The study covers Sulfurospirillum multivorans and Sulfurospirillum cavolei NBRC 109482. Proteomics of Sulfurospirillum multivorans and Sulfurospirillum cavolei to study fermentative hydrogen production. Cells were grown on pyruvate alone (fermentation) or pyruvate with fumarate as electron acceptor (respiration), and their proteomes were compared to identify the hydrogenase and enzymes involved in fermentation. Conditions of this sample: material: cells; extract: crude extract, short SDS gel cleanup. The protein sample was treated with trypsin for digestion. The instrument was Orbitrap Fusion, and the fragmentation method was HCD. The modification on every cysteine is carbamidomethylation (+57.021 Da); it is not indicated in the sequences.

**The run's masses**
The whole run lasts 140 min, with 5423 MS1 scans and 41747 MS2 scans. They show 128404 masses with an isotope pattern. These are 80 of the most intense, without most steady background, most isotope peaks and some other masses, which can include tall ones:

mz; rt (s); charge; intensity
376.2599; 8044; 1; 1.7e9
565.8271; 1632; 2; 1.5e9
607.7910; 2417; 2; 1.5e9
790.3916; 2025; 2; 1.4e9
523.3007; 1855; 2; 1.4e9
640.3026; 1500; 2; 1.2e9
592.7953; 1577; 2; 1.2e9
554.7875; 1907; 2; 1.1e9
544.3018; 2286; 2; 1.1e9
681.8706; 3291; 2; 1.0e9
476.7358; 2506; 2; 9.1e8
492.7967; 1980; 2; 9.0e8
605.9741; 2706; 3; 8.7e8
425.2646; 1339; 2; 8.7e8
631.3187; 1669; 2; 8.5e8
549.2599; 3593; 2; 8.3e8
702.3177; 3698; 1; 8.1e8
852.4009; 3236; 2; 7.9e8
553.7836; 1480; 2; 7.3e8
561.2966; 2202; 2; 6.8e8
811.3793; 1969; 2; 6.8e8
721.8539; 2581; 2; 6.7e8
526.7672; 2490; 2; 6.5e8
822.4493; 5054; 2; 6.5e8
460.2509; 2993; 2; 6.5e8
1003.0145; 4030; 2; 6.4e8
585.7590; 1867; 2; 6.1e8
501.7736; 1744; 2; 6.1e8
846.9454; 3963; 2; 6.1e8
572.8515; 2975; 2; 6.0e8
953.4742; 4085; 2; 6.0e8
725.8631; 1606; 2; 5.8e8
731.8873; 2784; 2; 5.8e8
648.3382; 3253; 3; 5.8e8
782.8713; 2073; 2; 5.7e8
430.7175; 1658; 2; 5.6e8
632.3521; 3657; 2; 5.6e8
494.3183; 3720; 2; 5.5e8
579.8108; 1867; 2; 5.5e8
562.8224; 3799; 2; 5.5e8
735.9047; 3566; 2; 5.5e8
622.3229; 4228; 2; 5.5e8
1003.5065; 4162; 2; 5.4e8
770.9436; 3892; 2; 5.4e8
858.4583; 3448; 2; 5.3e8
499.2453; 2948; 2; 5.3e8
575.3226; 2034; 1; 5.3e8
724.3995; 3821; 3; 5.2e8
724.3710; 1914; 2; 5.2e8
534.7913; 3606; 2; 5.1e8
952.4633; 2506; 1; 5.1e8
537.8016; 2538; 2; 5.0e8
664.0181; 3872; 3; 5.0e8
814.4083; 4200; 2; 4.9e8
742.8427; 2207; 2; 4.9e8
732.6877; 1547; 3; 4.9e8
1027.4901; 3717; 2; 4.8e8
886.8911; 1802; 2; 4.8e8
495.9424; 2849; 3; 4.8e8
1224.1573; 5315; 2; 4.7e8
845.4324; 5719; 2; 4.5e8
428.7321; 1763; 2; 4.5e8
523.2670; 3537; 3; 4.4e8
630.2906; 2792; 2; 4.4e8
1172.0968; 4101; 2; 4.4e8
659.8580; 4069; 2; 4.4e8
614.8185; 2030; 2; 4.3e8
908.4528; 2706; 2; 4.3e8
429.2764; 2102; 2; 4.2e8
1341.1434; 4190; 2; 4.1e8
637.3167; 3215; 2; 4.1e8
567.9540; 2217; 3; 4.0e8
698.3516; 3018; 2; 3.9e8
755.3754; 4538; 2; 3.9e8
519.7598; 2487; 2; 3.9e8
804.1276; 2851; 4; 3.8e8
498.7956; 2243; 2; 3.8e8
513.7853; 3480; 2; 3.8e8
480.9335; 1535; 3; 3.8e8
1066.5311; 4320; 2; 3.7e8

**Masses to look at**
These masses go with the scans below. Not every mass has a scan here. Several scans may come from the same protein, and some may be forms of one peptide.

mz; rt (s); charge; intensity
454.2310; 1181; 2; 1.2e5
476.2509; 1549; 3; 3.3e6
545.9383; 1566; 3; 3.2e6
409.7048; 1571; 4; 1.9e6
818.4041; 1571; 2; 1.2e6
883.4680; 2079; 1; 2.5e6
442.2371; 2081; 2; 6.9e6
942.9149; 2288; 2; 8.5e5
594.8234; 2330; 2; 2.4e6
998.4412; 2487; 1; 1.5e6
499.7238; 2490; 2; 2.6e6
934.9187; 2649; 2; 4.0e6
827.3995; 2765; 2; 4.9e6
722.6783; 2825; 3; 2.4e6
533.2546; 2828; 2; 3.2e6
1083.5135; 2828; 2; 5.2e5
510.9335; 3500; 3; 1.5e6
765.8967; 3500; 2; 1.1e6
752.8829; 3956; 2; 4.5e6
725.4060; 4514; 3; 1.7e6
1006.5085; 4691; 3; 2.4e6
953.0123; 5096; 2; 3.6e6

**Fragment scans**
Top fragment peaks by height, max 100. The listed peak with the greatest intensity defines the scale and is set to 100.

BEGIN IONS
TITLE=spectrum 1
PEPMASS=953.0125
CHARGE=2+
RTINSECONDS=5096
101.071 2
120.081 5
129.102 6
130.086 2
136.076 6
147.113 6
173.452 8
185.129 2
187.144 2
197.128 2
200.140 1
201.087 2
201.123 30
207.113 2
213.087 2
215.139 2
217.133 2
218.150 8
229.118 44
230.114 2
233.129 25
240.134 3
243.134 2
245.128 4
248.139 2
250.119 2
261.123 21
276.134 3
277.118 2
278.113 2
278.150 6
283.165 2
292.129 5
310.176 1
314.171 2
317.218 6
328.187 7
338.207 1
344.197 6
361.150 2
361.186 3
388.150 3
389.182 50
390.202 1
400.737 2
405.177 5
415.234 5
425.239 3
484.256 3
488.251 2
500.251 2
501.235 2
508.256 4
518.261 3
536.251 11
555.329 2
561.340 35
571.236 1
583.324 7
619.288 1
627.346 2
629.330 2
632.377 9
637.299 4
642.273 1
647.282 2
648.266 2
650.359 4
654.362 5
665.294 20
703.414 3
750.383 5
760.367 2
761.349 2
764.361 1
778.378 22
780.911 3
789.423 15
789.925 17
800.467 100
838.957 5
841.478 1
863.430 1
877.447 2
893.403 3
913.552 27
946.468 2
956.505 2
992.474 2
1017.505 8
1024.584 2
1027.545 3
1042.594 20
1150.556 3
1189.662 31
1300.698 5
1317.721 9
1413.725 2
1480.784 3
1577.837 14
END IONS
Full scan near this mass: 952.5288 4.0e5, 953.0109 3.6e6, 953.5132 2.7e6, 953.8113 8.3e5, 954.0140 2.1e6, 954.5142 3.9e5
What each peak is: y1 +K (147.113); y2 +A (218.150); y3 +V (317.218); y5 +PF (561.340); y6 +A (632.377); y7 +A (703.414); y8 +P (800.467); y8++ (400.737); y9 +L (913.552); y10 +E (1042.594); y11 +F (1189.662); y12 +Q (1317.721); y13 +Y (1480.784); y14 +P (1577.837); y14++ (789.423); y15++ +V (838.957); b2 +DI (229.118); b3 +V (328.187); b4 +P (425.239); b7 +YQF (863.430); b8 +E (992.474); y1-H2O (129.102); y1-NH3 (130.086); y2-H2O (200.140); y10-H2O (1024.584); y12-NH3 (1300.698); y12-H2O++ (650.359); y14-NH3++ (780.911); b3-H2O (310.176); a2 (201.123); internal VP (197.128); internal EL-CO (215.139); internal PF-CO (217.133); internal PY-CO (233.129); internal PAA (240.134); internal EL (243.134); internal PF (245.128); internal QF-CO (248.139); internal PY (261.123); internal QF (276.134); internal FE (277.118); internal YQ (292.129); internal PFV (344.197); internal PYQ (389.182); internal FEL (390.202); internal QFE (405.177); internal APFV (415.234); internal PAAPF (484.256); internal VPYQ (488.251); internal QFEL (518.261); internal PYQF (536.251); internal PAAPFV (583.324); internal PYQFE (665.294); internal PYQFEL (778.378); imm(Q) (101.071); imm(F) (120.081); imm(Y) (136.076); y14++ 13C (789.925)
Peptide matches:
  DIVPYQFELPAAPFVAK (99%)

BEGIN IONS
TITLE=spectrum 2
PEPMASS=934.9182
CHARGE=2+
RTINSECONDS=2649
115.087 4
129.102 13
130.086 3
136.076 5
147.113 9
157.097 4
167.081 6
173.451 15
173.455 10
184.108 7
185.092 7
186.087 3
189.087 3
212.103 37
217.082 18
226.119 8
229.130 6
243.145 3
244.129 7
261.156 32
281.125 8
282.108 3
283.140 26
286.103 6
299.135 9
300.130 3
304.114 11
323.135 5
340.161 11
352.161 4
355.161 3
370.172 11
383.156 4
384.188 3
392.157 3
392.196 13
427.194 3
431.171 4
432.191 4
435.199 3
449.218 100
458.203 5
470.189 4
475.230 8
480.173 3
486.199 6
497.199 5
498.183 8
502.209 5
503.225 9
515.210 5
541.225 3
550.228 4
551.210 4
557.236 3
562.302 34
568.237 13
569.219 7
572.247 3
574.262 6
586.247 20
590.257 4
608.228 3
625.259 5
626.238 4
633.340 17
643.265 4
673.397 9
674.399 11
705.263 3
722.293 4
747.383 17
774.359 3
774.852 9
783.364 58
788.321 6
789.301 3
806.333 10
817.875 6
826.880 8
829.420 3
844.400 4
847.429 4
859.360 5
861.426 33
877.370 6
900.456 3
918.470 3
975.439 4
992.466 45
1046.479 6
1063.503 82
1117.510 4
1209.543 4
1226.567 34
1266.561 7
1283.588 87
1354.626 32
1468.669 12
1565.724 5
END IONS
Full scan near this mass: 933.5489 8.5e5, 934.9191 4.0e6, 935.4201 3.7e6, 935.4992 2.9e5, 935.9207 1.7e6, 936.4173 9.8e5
What each peak is: y1 +K (147.113); y2 +N (261.156); y3 +M (392.196); y4 +G (449.218); y5 +I (562.302); y6 +A (633.340); y7 +N (747.383); y8 +N (861.426); y9 +M (992.466); y10 +A (1063.503); y11 +Y (1226.567); y12 +G (1283.588); y13 +A (1354.626); y14 +N (1468.669); y15 +P (1565.724); y15++ (783.364); y16++ +S (826.880); b2 +TD (217.082); b3 +S (304.114); b5 +PN (515.210); b6 +A (586.247); b7 +G (643.265); b8 +Y (806.333); b9 +A (877.370); y1-H2O (129.102); y1-NH3 (130.086); y2-H2O (243.145); y2-NH3 (244.129); y4-NH3 (432.191); y8-NH3 (844.400); y9-NH3 (975.439); y10-NH3 (1046.479); y11-NH3 (1209.543); y12-NH3 (1266.561); y15-NH3++ (774.852); y16-H2O++ (817.875); b3-H2O (286.103); b4-H2O (383.156); b5-H2O (497.199); b5-NH3 (498.183); b6-H2O (568.237); b6-NH3 (569.219); b7-H2O (625.259); b7-NH3 (626.238); b8-H2O (788.321); b8-NH3 (789.301); b9-H2O (859.360); a2 (189.087); internal SP-CO (157.097); internal SP-H2O (167.081); internal PN-CO (184.108); internal SP (185.092); internal NA (186.087); internal PN (212.103); internal SPN-H2O (281.125); internal PNA (283.140); internal SPN (299.135); internal NNA (300.130); internal PNAG (340.161); internal SPNA (370.172); internal AMNN (431.171); internal PNAGY (503.225); internal PNAGYA (574.262); imm(Y) (136.076)
Peptide matches:
  TDSPNAGYAMNNAIGMNK (99%)

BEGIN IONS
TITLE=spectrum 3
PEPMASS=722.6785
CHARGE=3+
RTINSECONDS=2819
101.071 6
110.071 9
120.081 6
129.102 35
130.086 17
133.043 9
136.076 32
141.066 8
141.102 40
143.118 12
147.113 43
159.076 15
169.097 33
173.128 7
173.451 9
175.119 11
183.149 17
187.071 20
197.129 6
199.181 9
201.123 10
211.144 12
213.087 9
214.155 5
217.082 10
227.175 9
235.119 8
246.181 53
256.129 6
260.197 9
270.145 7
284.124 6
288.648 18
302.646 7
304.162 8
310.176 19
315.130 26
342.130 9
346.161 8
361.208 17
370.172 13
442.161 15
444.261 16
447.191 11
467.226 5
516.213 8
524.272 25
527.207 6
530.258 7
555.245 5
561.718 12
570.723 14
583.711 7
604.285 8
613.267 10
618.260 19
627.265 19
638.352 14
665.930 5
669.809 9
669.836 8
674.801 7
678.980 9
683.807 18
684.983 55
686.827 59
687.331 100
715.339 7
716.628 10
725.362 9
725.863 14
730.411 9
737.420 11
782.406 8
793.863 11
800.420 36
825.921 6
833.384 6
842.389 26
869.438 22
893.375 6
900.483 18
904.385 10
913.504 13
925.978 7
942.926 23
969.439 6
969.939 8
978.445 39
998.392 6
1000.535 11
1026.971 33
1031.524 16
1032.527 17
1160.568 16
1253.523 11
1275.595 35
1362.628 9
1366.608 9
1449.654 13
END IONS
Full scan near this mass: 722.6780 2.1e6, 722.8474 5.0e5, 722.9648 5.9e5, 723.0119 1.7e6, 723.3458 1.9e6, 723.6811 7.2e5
What each peak is: y1 +K (147.113); y2 +V (246.181); y3 +D (361.208); y4 +Y (524.272); y5 +Y (687.331); y6 +L (800.420); y7 +L (913.504); y8 +S (1000.535); y9 +C (1160.568); y10 +D (1275.595); y11 +S (1362.628); y12 +S (1449.654); y13++ +H (793.863); y14++ +P (842.389); y16++ +SN (942.926); y17++ +A (978.445); y18++ +P (1026.971); y18+++ (684.983); b2 +IP (211.144); b12 (1253.523); b12++ (627.265); b13 +L (1366.608); b13++ (683.807); y1-H2O (129.102); y1-NH3 (130.086); y6-H2O (782.406); y14-H2O++ (833.384); y17-H2O++ (969.439); y17-NH3++ (969.939); b12-H2O++ (618.260); b13-H2O++ (674.801); a2 (183.149); internal AS-H2O (141.066); internal PA-CO (141.102); internal AS (159.076); internal PA (169.097); internal SL-CO (173.128); internal LL-CO (199.181); internal SL (201.123); internal LL (227.175); internal PH (235.119); internal PAS (256.129); internal PASN (370.172); internal YYD (442.161); internal PASNP (467.226); internal LYYD (555.245); internal PASNPH (604.285); imm(H) (110.071); imm(C(cam)) (133.043); imm(Y) (136.076)
Peptide matches:
  IPASNPHSSDCSLLYYDVK (99%)

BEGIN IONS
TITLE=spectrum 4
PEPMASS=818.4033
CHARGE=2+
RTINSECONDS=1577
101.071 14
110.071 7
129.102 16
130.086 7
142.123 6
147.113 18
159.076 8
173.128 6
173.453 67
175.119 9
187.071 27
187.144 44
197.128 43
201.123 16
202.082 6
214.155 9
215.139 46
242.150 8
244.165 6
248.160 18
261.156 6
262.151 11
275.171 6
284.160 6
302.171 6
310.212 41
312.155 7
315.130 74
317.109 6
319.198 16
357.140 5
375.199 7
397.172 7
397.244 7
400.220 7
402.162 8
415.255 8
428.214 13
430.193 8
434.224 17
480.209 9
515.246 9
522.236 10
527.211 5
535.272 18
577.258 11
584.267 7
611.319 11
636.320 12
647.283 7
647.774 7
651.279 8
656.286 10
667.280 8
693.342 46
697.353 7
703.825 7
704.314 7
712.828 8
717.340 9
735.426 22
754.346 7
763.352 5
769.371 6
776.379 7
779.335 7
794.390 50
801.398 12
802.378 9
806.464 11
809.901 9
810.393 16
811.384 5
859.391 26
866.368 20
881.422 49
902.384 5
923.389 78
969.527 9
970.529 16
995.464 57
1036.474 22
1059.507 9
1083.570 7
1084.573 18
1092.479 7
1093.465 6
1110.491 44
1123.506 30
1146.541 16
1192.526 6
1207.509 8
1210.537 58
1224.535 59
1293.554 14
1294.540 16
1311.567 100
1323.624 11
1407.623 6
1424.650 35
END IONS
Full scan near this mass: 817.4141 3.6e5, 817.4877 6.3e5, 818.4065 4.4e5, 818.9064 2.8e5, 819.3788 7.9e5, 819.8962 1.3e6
What each peak is: y1 +R (175.119); y7 (735.426); y8 +A (806.464); y9 +Y (969.527); y10 +N (1083.570); b6 (667.280); imm(H) (110.071)
Peptide matches:
  VNSDHNYAPLHAAAR (90%)
Probably co-isolated: GEQISSIGSQEM[+15.9949]NNK (2+), giving y1 (147.113); b2 (187.071); y2 (261.156); b3 (315.130); y3 (375.199); b4 (428.214); b5 (515.246); y4 (522.236); y5 (651.279); y6 (779.335); y7 (866.368); y8 (923.389); y9 (1036.474); y10 (1123.506); y11 (1210.537); y12 (1323.624)

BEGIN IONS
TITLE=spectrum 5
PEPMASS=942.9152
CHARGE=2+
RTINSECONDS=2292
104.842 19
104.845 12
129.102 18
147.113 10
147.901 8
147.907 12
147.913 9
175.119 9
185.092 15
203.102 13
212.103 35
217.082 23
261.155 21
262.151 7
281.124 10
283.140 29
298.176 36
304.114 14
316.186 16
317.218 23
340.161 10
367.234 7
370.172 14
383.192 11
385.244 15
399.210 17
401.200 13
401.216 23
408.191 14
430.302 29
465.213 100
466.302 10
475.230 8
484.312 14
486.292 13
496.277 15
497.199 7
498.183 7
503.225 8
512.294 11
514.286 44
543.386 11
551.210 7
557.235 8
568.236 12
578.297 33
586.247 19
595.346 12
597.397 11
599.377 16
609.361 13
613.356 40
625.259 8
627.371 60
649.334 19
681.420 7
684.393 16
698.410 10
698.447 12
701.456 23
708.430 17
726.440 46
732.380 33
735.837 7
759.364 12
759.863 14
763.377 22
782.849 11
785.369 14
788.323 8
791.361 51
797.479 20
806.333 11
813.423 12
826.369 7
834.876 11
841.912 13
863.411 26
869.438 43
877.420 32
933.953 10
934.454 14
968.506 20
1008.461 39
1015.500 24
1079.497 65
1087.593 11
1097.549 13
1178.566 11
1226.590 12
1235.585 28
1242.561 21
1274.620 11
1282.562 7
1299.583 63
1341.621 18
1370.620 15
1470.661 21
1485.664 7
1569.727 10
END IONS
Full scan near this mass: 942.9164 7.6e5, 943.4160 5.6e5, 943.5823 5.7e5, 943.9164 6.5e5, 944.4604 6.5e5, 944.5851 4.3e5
Against scan 2, the neutral mass is about 15.99 Da heavier. Recurring here: that scan's b2, b3, b6, b8, y1 and y2. Shifted by that mass: scan 2's y3 to 408.191, y4 to 465.213, y5 to 578.297, y6 to 649.334, y7 to 763.377.
What each peak is: y1 +K (147.113); y2 +N (261.155); y3 +M[+15.9949] (408.191); y4 +G (465.213); y5 +I (578.297); y6 +A (649.334); y7 +N (763.377); y8 +N (877.420); y9 +M (1008.461); y10 +A (1079.497); y11 +Y (1242.561); y12 +G (1299.583); y13 +A (1370.620); y15++ +PN (791.361); y16++ +S (834.876); b2 +TD (217.082); b3 +S (304.114); b6 +PNA (586.247); b8 +GY (806.333); y1-H2O (129.102); y4-CH4SO (401.216); y8-CH4SO (813.423); y10-CH4SO (1015.500); y11-CH4SO (1178.566); y12-CH4SO (1235.585); y12-NH3 (1282.562); y15-CH4SO++ (759.364); y15-NH3++ (782.849); y16-NH3++ (826.369); b5-H2O (497.199); b5-NH3 (498.183); b6-H2O (568.236); b7-H2O (625.259); b8-H2O (788.323); internal PNA (283.140); internal PNAG (340.161); internal SPNA (370.172); internal PNAGY (503.225); y15-CH4SO++ 13C (759.863)
Peptide matches:
  TDSPNAGYAMNNAIGM[+15.9949]NK (99%)

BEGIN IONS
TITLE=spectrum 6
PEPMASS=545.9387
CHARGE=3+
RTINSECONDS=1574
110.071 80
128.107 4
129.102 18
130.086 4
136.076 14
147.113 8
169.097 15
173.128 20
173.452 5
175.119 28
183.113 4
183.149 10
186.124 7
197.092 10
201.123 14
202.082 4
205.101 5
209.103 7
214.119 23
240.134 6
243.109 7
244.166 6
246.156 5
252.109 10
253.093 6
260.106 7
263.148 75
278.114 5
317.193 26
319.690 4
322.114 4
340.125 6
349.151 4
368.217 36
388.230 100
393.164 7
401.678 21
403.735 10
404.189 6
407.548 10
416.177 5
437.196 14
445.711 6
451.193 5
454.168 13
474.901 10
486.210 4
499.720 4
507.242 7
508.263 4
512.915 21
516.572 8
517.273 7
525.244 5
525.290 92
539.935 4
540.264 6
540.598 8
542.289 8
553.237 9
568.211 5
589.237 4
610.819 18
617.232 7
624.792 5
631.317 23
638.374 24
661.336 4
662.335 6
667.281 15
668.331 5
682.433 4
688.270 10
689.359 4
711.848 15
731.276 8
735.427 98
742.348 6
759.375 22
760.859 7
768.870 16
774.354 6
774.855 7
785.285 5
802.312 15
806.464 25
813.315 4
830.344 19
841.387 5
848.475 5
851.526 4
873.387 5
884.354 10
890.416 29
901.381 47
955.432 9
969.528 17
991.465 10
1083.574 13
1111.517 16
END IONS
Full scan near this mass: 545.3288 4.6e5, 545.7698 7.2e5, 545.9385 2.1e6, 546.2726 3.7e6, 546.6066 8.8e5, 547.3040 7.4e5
The same neutral mass as scan 4, in a different charge state and at about the same time. Recurring here: scan 4's b6, y1, y7, y8, y9 and y10.
What each peak is: y1 +R (175.119); y2 +A (246.156); y3 +A (317.193); y4 +A (388.230); y5 +H (525.290); y5++ (263.148); y6 +L (638.374); y6++ (319.690); y7 +P (735.427); y7++ (368.217); y8 +A (806.464); y8++ (403.735); y9 +Y (969.528); y10 +N (1083.574); y10++ (542.289); y11++ +H (610.819); y12++ +D (668.331); y13++ +S (711.848); y13+++ (474.901); y14++ +N (768.870); y14+++ (512.915); b2 +VN (214.119); b4 +SD (416.177); b5 +H (553.237); b6 +N (667.281); b7 +Y (830.344); b8 +A (901.381); b8++ (451.193); b9++ +P (499.720); b10 +L (1111.517); b11++ +H (624.792); y5-NH3 (508.263); b2-NH3 (197.092); b7-NH3 (813.315); b8-NH3 (884.354); a2 (186.124); a5 (525.244); a8 (873.387); parent-H2O+++ (539.935); parent-NH3+++ (540.264); internal AP (169.097); internal NS (202.082); internal HA (209.103); internal HN (252.109); internal DH (253.093); internal NY (278.114); internal SDH-H2O (322.114); internal SDH (340.125); internal NYA (349.151); internal NSDH (454.168); internal HNYA (486.210); imm(H) (110.071); imm(Y) (136.076); parent-NH3+++ 13C (540.598)
Peptide matches:
  VNSDHNYAPLHAAAR (99%)

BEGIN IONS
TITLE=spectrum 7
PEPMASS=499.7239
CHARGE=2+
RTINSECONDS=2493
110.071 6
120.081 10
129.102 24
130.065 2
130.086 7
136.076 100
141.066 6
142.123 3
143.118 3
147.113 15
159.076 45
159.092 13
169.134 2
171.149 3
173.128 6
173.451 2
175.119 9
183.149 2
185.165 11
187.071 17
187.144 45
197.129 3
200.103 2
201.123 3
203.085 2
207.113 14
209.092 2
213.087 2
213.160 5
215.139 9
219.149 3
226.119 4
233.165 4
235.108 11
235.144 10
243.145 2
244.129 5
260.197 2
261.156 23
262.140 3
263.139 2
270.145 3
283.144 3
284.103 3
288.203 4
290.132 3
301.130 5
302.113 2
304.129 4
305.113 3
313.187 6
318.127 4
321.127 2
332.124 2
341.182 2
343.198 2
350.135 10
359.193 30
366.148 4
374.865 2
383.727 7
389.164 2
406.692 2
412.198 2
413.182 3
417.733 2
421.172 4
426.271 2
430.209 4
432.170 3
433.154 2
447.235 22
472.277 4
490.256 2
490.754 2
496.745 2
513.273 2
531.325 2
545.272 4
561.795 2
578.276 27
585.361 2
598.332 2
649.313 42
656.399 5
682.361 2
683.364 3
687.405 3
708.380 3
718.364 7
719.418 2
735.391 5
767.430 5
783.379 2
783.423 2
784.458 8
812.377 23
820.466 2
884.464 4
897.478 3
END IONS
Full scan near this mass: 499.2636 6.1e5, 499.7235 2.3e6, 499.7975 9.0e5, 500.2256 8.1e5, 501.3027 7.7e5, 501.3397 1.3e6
What each peak is: y1 +K (147.113); y2 +N (261.156); y3 +W (447.235); y4 +M (578.276); y5 +A (649.313); y6 +Y (812.377); y6++ (406.692); b2 +DA (187.071); b3 +Y (350.135); b4 +A (421.172); y1-H2O (129.102); y1-NH3 (130.086); y2-H2O (243.145); y2-NH3 (244.129); y3-NH3 (430.209); b3-H2O (332.124); a2 (159.076); internal AM (203.085); internal AY-CO (207.113); internal AY (235.108); internal MW-CO (290.132); internal WN (301.130); internal MW (318.127); internal YAM (366.148); internal AMW (389.164); internal MWN (432.170); imm(Y) (136.076); imm(W) (159.092)
Peptide matches:
  DAYAMWNK (99%)

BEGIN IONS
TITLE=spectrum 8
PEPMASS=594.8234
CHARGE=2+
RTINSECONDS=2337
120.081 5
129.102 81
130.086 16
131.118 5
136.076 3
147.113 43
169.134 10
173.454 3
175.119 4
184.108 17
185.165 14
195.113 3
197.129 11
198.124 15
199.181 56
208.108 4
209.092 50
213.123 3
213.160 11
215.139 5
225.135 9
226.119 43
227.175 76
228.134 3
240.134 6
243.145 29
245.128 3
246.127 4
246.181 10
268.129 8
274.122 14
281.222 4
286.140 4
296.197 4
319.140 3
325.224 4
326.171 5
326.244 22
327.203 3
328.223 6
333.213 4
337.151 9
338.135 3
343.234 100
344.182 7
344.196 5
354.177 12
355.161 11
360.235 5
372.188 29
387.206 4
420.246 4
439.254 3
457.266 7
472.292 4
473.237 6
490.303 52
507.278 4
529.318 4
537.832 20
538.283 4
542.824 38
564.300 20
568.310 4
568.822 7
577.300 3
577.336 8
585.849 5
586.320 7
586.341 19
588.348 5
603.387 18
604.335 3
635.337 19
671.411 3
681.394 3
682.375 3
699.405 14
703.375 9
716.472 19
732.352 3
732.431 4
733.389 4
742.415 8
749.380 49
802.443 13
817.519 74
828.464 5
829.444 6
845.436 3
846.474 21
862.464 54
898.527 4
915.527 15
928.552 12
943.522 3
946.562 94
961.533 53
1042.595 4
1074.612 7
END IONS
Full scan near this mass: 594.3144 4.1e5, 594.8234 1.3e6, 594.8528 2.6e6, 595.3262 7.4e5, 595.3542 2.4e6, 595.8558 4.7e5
What each peak is: y1 +R (175.119); y3 +GK (360.235); y5 +ID (588.348); y6 +D (703.375); y7 +V (802.443); y8 +L (915.527); y9++ +C (538.283); b2 +LC (274.122); b3 +L (387.206); a2 (246.127)
Peptide matches:
  LCLVDIDGKR (90%)
Probably co-isolated: NKETLIFPVK (2+), giving y1 (147.113); b2 (243.145); y2 (246.181); y3 (343.234); b3 (372.188); b4 (473.237); y4 (490.303); b5 (586.320); y5 (603.387); b6 (699.405); y6 (716.472); y7 (817.519); b7 (846.474); b8 (943.522); y8 (946.562); b9 (1042.595)

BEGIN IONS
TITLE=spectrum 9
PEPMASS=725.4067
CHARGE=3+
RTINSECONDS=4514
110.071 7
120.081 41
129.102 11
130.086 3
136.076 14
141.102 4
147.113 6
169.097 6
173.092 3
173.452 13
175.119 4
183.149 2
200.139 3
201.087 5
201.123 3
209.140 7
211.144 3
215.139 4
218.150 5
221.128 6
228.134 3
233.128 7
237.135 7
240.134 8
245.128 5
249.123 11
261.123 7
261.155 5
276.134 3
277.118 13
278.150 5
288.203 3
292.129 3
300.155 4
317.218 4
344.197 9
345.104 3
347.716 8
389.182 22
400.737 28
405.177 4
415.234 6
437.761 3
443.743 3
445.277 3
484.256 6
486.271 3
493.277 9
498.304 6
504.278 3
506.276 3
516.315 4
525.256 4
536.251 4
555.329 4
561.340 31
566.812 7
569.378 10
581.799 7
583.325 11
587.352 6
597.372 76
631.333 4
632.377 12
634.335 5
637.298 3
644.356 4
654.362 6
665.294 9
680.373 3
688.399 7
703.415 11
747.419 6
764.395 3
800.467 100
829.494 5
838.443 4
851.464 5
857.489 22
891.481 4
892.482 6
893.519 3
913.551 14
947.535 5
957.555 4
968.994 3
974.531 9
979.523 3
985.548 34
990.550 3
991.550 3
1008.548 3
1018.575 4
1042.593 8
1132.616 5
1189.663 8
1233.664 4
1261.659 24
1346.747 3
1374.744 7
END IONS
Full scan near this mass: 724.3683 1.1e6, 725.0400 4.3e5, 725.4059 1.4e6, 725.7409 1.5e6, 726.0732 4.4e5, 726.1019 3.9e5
Relative to scan 1, the neutral mass is about 269.19 Da heavier. Shared peaks include that scan's y5, y6, y7, y8, y8++, y9, y10 and y11. Moved by the same mass: scan 1's b2 to 498.304 (b4 here), b3 to 597.372 (b5 here), b7 to 1132.616 (b9 here), b8 to 1261.659 (b10 here).
What each peak is: y1 +K (147.113); y2 +A (218.150); y3 +V (317.218); y5 +PF (561.340); y6 +A (632.377); y7 +A (703.415); y8 +P (800.467); y8++ (400.737); y9 +L (913.551); y10 +E (1042.593); y11 +F (1189.663); b4 (498.304); b5 +V (597.372); b6++ +P (347.716); b7 +Y (857.489); b8 +Q (985.548); b8++ (493.277); b9 +F (1132.616); b9++ (566.812); b10 +E (1261.659); b10++ (631.333); b11 +L (1374.744); y1-H2O (129.102); y1-NH3 (130.086); y2-H2O (200.139); y2-NH3 (201.123); a5 (569.378); a7 (829.494); a8 (957.555); a10 (1233.664); a11 (1346.747); internal PA-CO (141.102); internal PA (169.097); internal LP-CO (183.149); internal LP (211.144); internal PY-CO (233.128); internal PAA (240.134); internal PF (245.128); internal FE-CO (249.123); internal PY (261.123); internal QF (276.134); internal FE (277.118); internal YQ (292.129); internal PFV (344.197); internal PYQ (389.182); internal QFE (405.177); internal APFV (415.234); internal PAAPF (484.256); internal PYQF (536.251); internal PAAPFV (583.325); internal PYQFE (665.294); imm(F) (120.081); imm(Y) (136.076)
Peptide matches:
  LRDIVPYQFELPAAPFVAK (99%)

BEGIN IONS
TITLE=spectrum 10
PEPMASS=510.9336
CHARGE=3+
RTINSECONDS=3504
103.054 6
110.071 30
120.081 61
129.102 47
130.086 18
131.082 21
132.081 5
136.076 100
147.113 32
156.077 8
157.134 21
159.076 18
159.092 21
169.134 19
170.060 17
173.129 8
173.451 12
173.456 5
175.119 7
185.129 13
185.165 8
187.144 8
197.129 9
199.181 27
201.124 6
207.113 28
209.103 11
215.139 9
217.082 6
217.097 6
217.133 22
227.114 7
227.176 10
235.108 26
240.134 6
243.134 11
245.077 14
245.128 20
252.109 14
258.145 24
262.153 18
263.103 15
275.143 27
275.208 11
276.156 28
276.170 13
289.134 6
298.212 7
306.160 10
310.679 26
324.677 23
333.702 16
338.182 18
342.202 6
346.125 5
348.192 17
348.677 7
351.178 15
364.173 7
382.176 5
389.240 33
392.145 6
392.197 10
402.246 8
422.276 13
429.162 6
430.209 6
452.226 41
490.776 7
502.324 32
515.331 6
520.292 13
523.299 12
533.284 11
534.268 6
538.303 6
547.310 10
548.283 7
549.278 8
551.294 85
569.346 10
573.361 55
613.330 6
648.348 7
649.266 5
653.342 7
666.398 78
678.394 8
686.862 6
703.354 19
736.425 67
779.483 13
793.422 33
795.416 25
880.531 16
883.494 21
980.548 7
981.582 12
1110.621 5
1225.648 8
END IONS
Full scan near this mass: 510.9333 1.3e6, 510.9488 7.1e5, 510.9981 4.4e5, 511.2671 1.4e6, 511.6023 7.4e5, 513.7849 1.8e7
What each peak is: y1 +K (147.113); y2 +K (275.208); y3 +F (422.276); y4 +F (569.346); y5 +P (666.398); y5++ (333.702); y6 +L (779.483); y7 +T (880.531); y8 +T (981.582); y9 +E (1110.621); y10 +D (1225.648); y10++ (613.330); y11++ +F (686.862); b2 +AS (159.076); y1-H2O (129.102); y1-NH3 (130.086); a2 (131.082); internal DET (346.125); internal FDE (392.145); internal PFF (392.197); internal PFFK (520.292); imm(F) (120.081)
Peptide matches:
  ASFDETTLPFFKK (99%)
Probably co-isolated: TVHNVPFYALIEK (3+), giving b2 (201.124); y2 (276.156); b3 (338.182); y3 (389.240); b4 (452.226); y4 (502.324); b5 (551.294); y5 (573.361); b6 (648.348); y6 (736.425); b7 (795.416); y7 (883.494); y8 (980.548)

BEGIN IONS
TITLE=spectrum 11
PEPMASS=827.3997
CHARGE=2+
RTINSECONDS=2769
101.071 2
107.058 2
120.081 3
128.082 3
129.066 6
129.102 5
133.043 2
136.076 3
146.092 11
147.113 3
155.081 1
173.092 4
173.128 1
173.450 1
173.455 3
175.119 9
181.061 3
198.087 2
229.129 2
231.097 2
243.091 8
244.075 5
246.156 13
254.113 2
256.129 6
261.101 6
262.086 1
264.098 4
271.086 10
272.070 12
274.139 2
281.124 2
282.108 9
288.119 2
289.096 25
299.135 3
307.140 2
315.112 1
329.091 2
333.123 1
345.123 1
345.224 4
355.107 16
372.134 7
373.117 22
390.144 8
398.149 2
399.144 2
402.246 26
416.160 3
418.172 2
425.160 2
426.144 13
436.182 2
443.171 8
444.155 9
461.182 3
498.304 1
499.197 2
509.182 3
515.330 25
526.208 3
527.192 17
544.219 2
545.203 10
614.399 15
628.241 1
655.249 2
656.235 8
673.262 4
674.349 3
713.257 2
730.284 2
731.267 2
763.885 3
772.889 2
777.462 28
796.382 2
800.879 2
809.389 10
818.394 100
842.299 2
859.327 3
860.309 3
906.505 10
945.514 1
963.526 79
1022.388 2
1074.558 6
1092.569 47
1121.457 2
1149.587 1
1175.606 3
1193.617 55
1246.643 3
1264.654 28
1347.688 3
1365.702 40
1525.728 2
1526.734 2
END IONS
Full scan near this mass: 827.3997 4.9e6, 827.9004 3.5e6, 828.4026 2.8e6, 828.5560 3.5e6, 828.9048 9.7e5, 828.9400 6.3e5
What each peak is: y1 +R (175.119); y2 +A (246.156); y3 +V (345.224); y4 +G (402.246); y5 +L (515.330); y6 +V (614.399); y7 +Y (777.462); y8 +E (906.505); y9 +G (963.526); y10 +E (1092.569); y11 +T (1193.617); y12 +A (1264.654); y13 +T (1365.702); y14 +C (1525.728); b2 +QC (289.096); b3 +T (390.144); b4 +A (461.182); y2-NH3 (229.129); y5-NH3 (498.304); y9-H2O (945.514); y10-H2O (1074.558); y11-H2O (1175.606); y12-H2O (1246.643); y13-H2O (1347.688); y13-H2O++ (674.349); b2-H2O (271.086); b2-NH3 (272.070); b3-H2O (372.134); b3-NH3 (373.117); b4-H2O (443.171); b4-NH3 (444.155); b5-H2O (544.219); b5-NH3 (545.203); b6-H2O (673.262); b7-H2O (730.284); b7-NH3 (731.267); b8-H2O (859.327); b8-NH3 (860.309); b9-H2O (1022.388); b10-H2O (1121.457); a1 (101.071); a2 (261.101); parent-H2O++ (818.394); internal TA-H2O (155.081); internal TA (173.092); internal TE (231.097); internal CT-H2O (244.075); internal TAT-H2O (256.129); internal CT (262.086); internal TAT (274.139); internal TEG (288.119); internal CTA-H2O (315.112); internal CTA (333.123); imm(C(cam)) (133.043); imm(Y) (136.076); y14 13C (1526.734)
Peptide matches:
  QCTATEGEYVLGVAR (99%)

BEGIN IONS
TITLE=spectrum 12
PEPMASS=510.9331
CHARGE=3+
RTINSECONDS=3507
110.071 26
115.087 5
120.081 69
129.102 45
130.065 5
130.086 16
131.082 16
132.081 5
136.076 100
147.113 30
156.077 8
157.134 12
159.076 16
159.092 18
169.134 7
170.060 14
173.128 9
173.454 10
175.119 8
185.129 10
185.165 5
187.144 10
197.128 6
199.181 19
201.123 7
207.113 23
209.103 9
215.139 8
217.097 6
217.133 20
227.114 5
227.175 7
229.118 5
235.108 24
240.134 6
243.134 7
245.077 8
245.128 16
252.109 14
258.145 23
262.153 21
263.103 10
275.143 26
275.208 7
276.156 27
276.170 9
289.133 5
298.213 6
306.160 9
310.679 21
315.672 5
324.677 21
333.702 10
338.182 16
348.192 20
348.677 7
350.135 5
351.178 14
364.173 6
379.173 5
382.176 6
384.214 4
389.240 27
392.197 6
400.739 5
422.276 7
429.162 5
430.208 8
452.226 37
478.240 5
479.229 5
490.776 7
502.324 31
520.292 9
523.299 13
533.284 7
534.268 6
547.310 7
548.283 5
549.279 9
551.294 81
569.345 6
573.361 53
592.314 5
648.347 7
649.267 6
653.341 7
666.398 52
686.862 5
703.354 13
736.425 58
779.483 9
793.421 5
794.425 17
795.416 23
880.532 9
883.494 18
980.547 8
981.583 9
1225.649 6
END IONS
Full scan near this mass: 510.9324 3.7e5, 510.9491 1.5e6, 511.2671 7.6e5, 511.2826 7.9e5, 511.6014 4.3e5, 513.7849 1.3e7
The same precursor as scan 10 and at about the same time. Recurring here: that scan's y4, y5, y5++, y6, y7, y8, y10 and y11++.
What each peak is: y1 +K (147.113); y2 +K (275.208); y3 +F (422.276); y4 +F (569.345); y5 +P (666.398); y5++ (333.702); y6 +L (779.483); y7 +T (880.532); y8 +T (981.583); y10 +DE (1225.649); y11++ +F (686.862); b2 +AS (159.076); y1-H2O (129.102); y1-NH3 (130.086); a2 (131.082); imm(F) (120.081)
Peptide matches:
  ASFDETTLPFFKK (99%)
Probably co-isolated: TVHNVPFYALIEK (3+), giving b2 (201.123); y2 (276.156); b3 (338.182); y3 (389.240); b4 (452.226); y4 (502.324); b5 (551.294); y5 (573.361); b6 (648.347); y6 (736.425); b7 (795.416); y7 (883.494); y8 (980.547)

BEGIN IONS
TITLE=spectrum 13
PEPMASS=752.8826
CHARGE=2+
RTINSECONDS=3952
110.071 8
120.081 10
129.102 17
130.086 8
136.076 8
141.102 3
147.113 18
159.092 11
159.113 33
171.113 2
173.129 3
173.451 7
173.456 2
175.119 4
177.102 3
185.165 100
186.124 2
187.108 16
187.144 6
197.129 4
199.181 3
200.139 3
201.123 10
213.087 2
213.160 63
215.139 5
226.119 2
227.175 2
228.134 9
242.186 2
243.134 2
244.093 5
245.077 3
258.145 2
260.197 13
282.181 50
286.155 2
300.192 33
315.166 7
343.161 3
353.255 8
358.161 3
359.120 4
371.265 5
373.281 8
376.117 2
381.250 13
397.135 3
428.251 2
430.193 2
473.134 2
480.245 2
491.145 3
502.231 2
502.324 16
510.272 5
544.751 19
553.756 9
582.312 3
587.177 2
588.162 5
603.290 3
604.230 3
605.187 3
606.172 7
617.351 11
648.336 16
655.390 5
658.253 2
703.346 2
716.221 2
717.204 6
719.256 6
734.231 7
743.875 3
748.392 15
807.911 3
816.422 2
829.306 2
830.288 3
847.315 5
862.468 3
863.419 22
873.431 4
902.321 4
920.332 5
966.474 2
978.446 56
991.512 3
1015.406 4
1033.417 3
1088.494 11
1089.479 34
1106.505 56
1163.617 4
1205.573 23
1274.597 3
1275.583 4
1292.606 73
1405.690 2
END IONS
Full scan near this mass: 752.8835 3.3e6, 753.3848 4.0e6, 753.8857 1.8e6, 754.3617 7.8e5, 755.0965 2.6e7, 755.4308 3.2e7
What each peak is: y1 +K (147.113); y2 +L (260.197); y3 +I (373.281); y4 +E (502.324); y5 +D (617.351); y6 +M (748.392); y7 +D (863.419); y8 +D (978.446); y9 +Q (1106.505); y9++ (553.756); y10 +V (1205.573); y10++ (603.290); y11 +S (1292.606); y12 +L (1405.690); y12++ (703.346); b2 +VL (213.160); b3 +S (300.192); y1-H2O (129.102); y1-NH3 (130.086); y2-H2O (242.186); y9-H2O (1088.494); y9-NH3 (1089.479); y9-H2O++ (544.751); y11-H2O (1274.597); y11-NH3 (1275.583); b3-H2O (282.181); b4-H2O (381.250); a2 (185.165); parent-H2O++ (743.875); internal SV-CO (159.113); internal LS-CO (173.129); internal SV (187.108); internal IL-CO (199.181); internal VQ-CO (200.139); internal LS (201.123); internal EI-CO (215.139); internal IL (227.175); internal VQ (228.134); internal EI (243.134); internal QD (244.093); internal DE (245.077); internal SVQ (315.166); internal VQD (343.161); internal DEI (358.161); internal QDD (359.120); internal MDE (376.117); internal LSVQ (428.251); internal SVQD (430.193); internal DMDE (491.145)
Peptide matches:
  VLSVQDDMDEILK (99%)

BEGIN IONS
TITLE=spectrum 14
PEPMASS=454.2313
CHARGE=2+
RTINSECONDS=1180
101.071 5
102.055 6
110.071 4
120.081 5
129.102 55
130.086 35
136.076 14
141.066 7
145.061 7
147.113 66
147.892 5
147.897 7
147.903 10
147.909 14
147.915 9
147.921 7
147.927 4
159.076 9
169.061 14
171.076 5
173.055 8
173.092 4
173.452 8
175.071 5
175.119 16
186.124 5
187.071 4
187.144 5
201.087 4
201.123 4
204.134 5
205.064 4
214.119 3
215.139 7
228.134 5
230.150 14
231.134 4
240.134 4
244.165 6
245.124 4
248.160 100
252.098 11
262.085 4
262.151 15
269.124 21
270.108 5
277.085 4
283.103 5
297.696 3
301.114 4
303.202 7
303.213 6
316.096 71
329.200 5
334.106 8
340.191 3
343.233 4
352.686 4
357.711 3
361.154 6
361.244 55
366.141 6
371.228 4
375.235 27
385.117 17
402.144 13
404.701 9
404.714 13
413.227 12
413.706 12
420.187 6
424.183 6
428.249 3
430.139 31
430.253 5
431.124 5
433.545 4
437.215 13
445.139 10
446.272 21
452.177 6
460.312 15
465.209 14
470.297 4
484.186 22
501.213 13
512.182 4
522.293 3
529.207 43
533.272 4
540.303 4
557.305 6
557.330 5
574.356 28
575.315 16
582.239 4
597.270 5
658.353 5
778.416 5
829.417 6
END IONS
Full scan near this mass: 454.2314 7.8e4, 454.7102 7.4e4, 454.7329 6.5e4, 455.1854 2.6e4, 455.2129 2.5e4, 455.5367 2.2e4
What each peak is: y1 +K (147.113); y2 +T (248.160); y3 +I (361.244); y4 +V (460.312); y5 +N (574.356); y7 +GM[+15.9949] (778.416); b2 +EG (187.071); b3 +M[+15.9949] (334.106); y1-H2O (129.102); y1-NH3 (130.086); y2-H2O (230.150); y2-NH3 (231.134); y3-H2O (343.233); y5-NH3 (557.330); y6-NH3++ (352.686); b2-H2O (169.061); b3-CH4SO (270.108); b3-H2O (316.096); b4-H2O (430.139); b4-NH3 (431.124); b5-H2O (529.207); a1 (102.055); a2 (159.076); internal NV-CO (186.124); internal IT-CO (187.144); internal GM[+15.9949] (205.064); internal NV (214.119); internal IT (215.139); internal M[+15.9949]N (262.085); internal M[+15.9949]NV (361.154); internal NVIT (428.249)
Peptide matches:
  EGM[+15.9949]NVITK (99%)

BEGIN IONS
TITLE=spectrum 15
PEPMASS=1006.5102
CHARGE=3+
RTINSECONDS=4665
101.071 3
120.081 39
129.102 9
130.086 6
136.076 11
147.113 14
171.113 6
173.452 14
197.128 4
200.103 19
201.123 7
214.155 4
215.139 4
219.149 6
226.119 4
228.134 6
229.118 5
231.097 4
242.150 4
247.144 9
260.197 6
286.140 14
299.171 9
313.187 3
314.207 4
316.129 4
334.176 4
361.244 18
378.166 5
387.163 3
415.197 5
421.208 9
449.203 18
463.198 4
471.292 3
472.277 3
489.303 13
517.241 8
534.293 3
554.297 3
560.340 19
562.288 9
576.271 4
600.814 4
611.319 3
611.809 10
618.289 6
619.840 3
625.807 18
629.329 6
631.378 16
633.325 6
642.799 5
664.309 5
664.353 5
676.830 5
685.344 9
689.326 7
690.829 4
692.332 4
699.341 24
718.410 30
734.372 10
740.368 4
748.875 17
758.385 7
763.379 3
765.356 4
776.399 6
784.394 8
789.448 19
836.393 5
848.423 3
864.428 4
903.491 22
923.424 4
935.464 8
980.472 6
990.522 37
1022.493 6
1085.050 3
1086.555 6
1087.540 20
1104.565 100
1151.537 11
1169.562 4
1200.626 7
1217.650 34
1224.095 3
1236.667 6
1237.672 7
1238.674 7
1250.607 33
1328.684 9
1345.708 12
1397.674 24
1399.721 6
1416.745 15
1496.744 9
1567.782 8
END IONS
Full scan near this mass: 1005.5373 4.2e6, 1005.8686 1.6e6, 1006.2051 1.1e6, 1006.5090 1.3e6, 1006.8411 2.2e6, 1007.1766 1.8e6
What each peak is: no assignments
Peptide matches: no reliable match

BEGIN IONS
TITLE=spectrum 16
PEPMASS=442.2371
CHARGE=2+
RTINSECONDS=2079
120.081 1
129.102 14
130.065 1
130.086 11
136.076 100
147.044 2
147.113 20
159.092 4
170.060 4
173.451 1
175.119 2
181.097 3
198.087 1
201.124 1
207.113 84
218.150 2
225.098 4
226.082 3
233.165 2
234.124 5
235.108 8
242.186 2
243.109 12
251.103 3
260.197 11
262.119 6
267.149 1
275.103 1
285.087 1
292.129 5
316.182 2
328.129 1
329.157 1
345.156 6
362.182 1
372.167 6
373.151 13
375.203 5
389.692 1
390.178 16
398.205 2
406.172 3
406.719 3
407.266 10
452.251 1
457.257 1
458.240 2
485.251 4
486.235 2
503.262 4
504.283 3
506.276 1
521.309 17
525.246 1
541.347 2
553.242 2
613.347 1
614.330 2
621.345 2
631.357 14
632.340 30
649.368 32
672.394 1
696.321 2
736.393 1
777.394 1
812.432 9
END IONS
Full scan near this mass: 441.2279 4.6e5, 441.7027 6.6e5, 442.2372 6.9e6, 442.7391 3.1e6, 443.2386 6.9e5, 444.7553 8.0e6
What each peak is: y1 +K (147.113); y2 +L (260.197); y3 +F (407.266); y4 +N (521.309); y5 +Q (649.368); y6 +Y (812.432); y6++ (406.719); b2 +AY (235.108); y1-H2O (129.102); y1-NH3 (130.086); y2-H2O (242.186); y4-NH3 (504.283); y5-NH3 (632.340); y6-NH3++ (398.205); b3-H2O (345.156); a2 (207.113); internal NF-CO (234.124); internal QN (243.109); internal NF (262.119); internal YQ (292.129); internal NFL (375.203); internal QNF (390.178); internal YQN (406.172); internal QNFL (503.262); internal YQNF (553.242); imm(F) (120.081); imm(Y) (136.076)
Peptide matches:
  AYQNFLK (99%)

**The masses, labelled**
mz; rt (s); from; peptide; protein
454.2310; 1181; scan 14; EGM[+15.9949]NVITK; NADH-ubiquinone oxidoreductase chain G (A0AA86DX19)
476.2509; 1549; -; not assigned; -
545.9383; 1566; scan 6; VNSDHNYAPLHAAAR; NADH-ubiquinone oxidoreductase chain G (A0AA86DX19)
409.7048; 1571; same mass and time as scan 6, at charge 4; VNSDHNYAPLHAAAR; NADH-ubiquinone oxidoreductase chain G (A0AA86DX19)
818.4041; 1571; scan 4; VNSDHNYAPLHAAAR; NADH-ubiquinone oxidoreductase chain G (A0AA86DX19)
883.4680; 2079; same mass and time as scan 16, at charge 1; AYQNFLK; NADH-ubiquinone oxidoreductase chain G (A0AA86DX19)
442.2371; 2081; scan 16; AYQNFLK; NADH-ubiquinone oxidoreductase chain G (A0AA86DX19)
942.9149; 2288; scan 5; TDSPNAGYAMNNAIGM[+15.9949]NK; NADH-ubiquinone oxidoreductase chain G (A0AA86DX19)
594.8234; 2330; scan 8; LCLVDIDGKR; NADH-ubiquinone oxidoreductase chain G (A0AA86DX19)
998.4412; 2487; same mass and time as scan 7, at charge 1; DAYAMWNK; NADH-ubiquinone oxidoreductase chain G (A0AA86DX19)
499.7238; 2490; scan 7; DAYAMWNK; NADH-ubiquinone oxidoreductase chain G (A0AA86DX19)
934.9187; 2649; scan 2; TDSPNAGYAMNNAIGMNK; NADH-ubiquinone oxidoreductase chain G (A0AA86DX19)
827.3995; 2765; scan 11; QCTATEGEYVLGVAR; NADH-ubiquinone oxidoreductase chain G (A0AA86DX19)
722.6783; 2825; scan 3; IPASNPHSSDCSLLYYDVK; NADH-ubiquinone oxidoreductase chain G (A0AA86DX19)
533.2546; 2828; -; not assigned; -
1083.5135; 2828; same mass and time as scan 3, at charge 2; IPASNPHSSDCSLLYYDVK; NADH-ubiquinone oxidoreductase chain G (A0AA86DX19)
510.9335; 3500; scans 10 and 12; ASFDETTLPFFKK; bioD
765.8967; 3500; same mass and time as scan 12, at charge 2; ASFDETTLPFFKK; bioD
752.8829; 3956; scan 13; VLSVQDDMDEILK; bioD
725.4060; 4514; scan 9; LRDIVPYQFELPAAPFVAK; bioD
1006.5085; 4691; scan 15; not assigned; -
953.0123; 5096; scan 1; DIVPYQFELPAAPFVAK; bioD

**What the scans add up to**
- Scans 1, 9, 10, 12 and 13: 4 peptides of ATP-dependent dethiobiotin synthetase BioD (bioD, A0AA86DYQ7). These scans cover residues 71-89, 182-194 and 199-211 of its 224 residues.
- Scans 2, 3, 4, 5, 6, 7, 8, 11, 14 and 16: 8 peptides of NADH-ubiquinone oxidoreductase chain G (SMUL_0201, A0AA86DX19). These scans cover residues 12-26, 49-58, 68-75, 185-192, 241-259, 273-287, 350-356 and 389-406 of its 825 residues.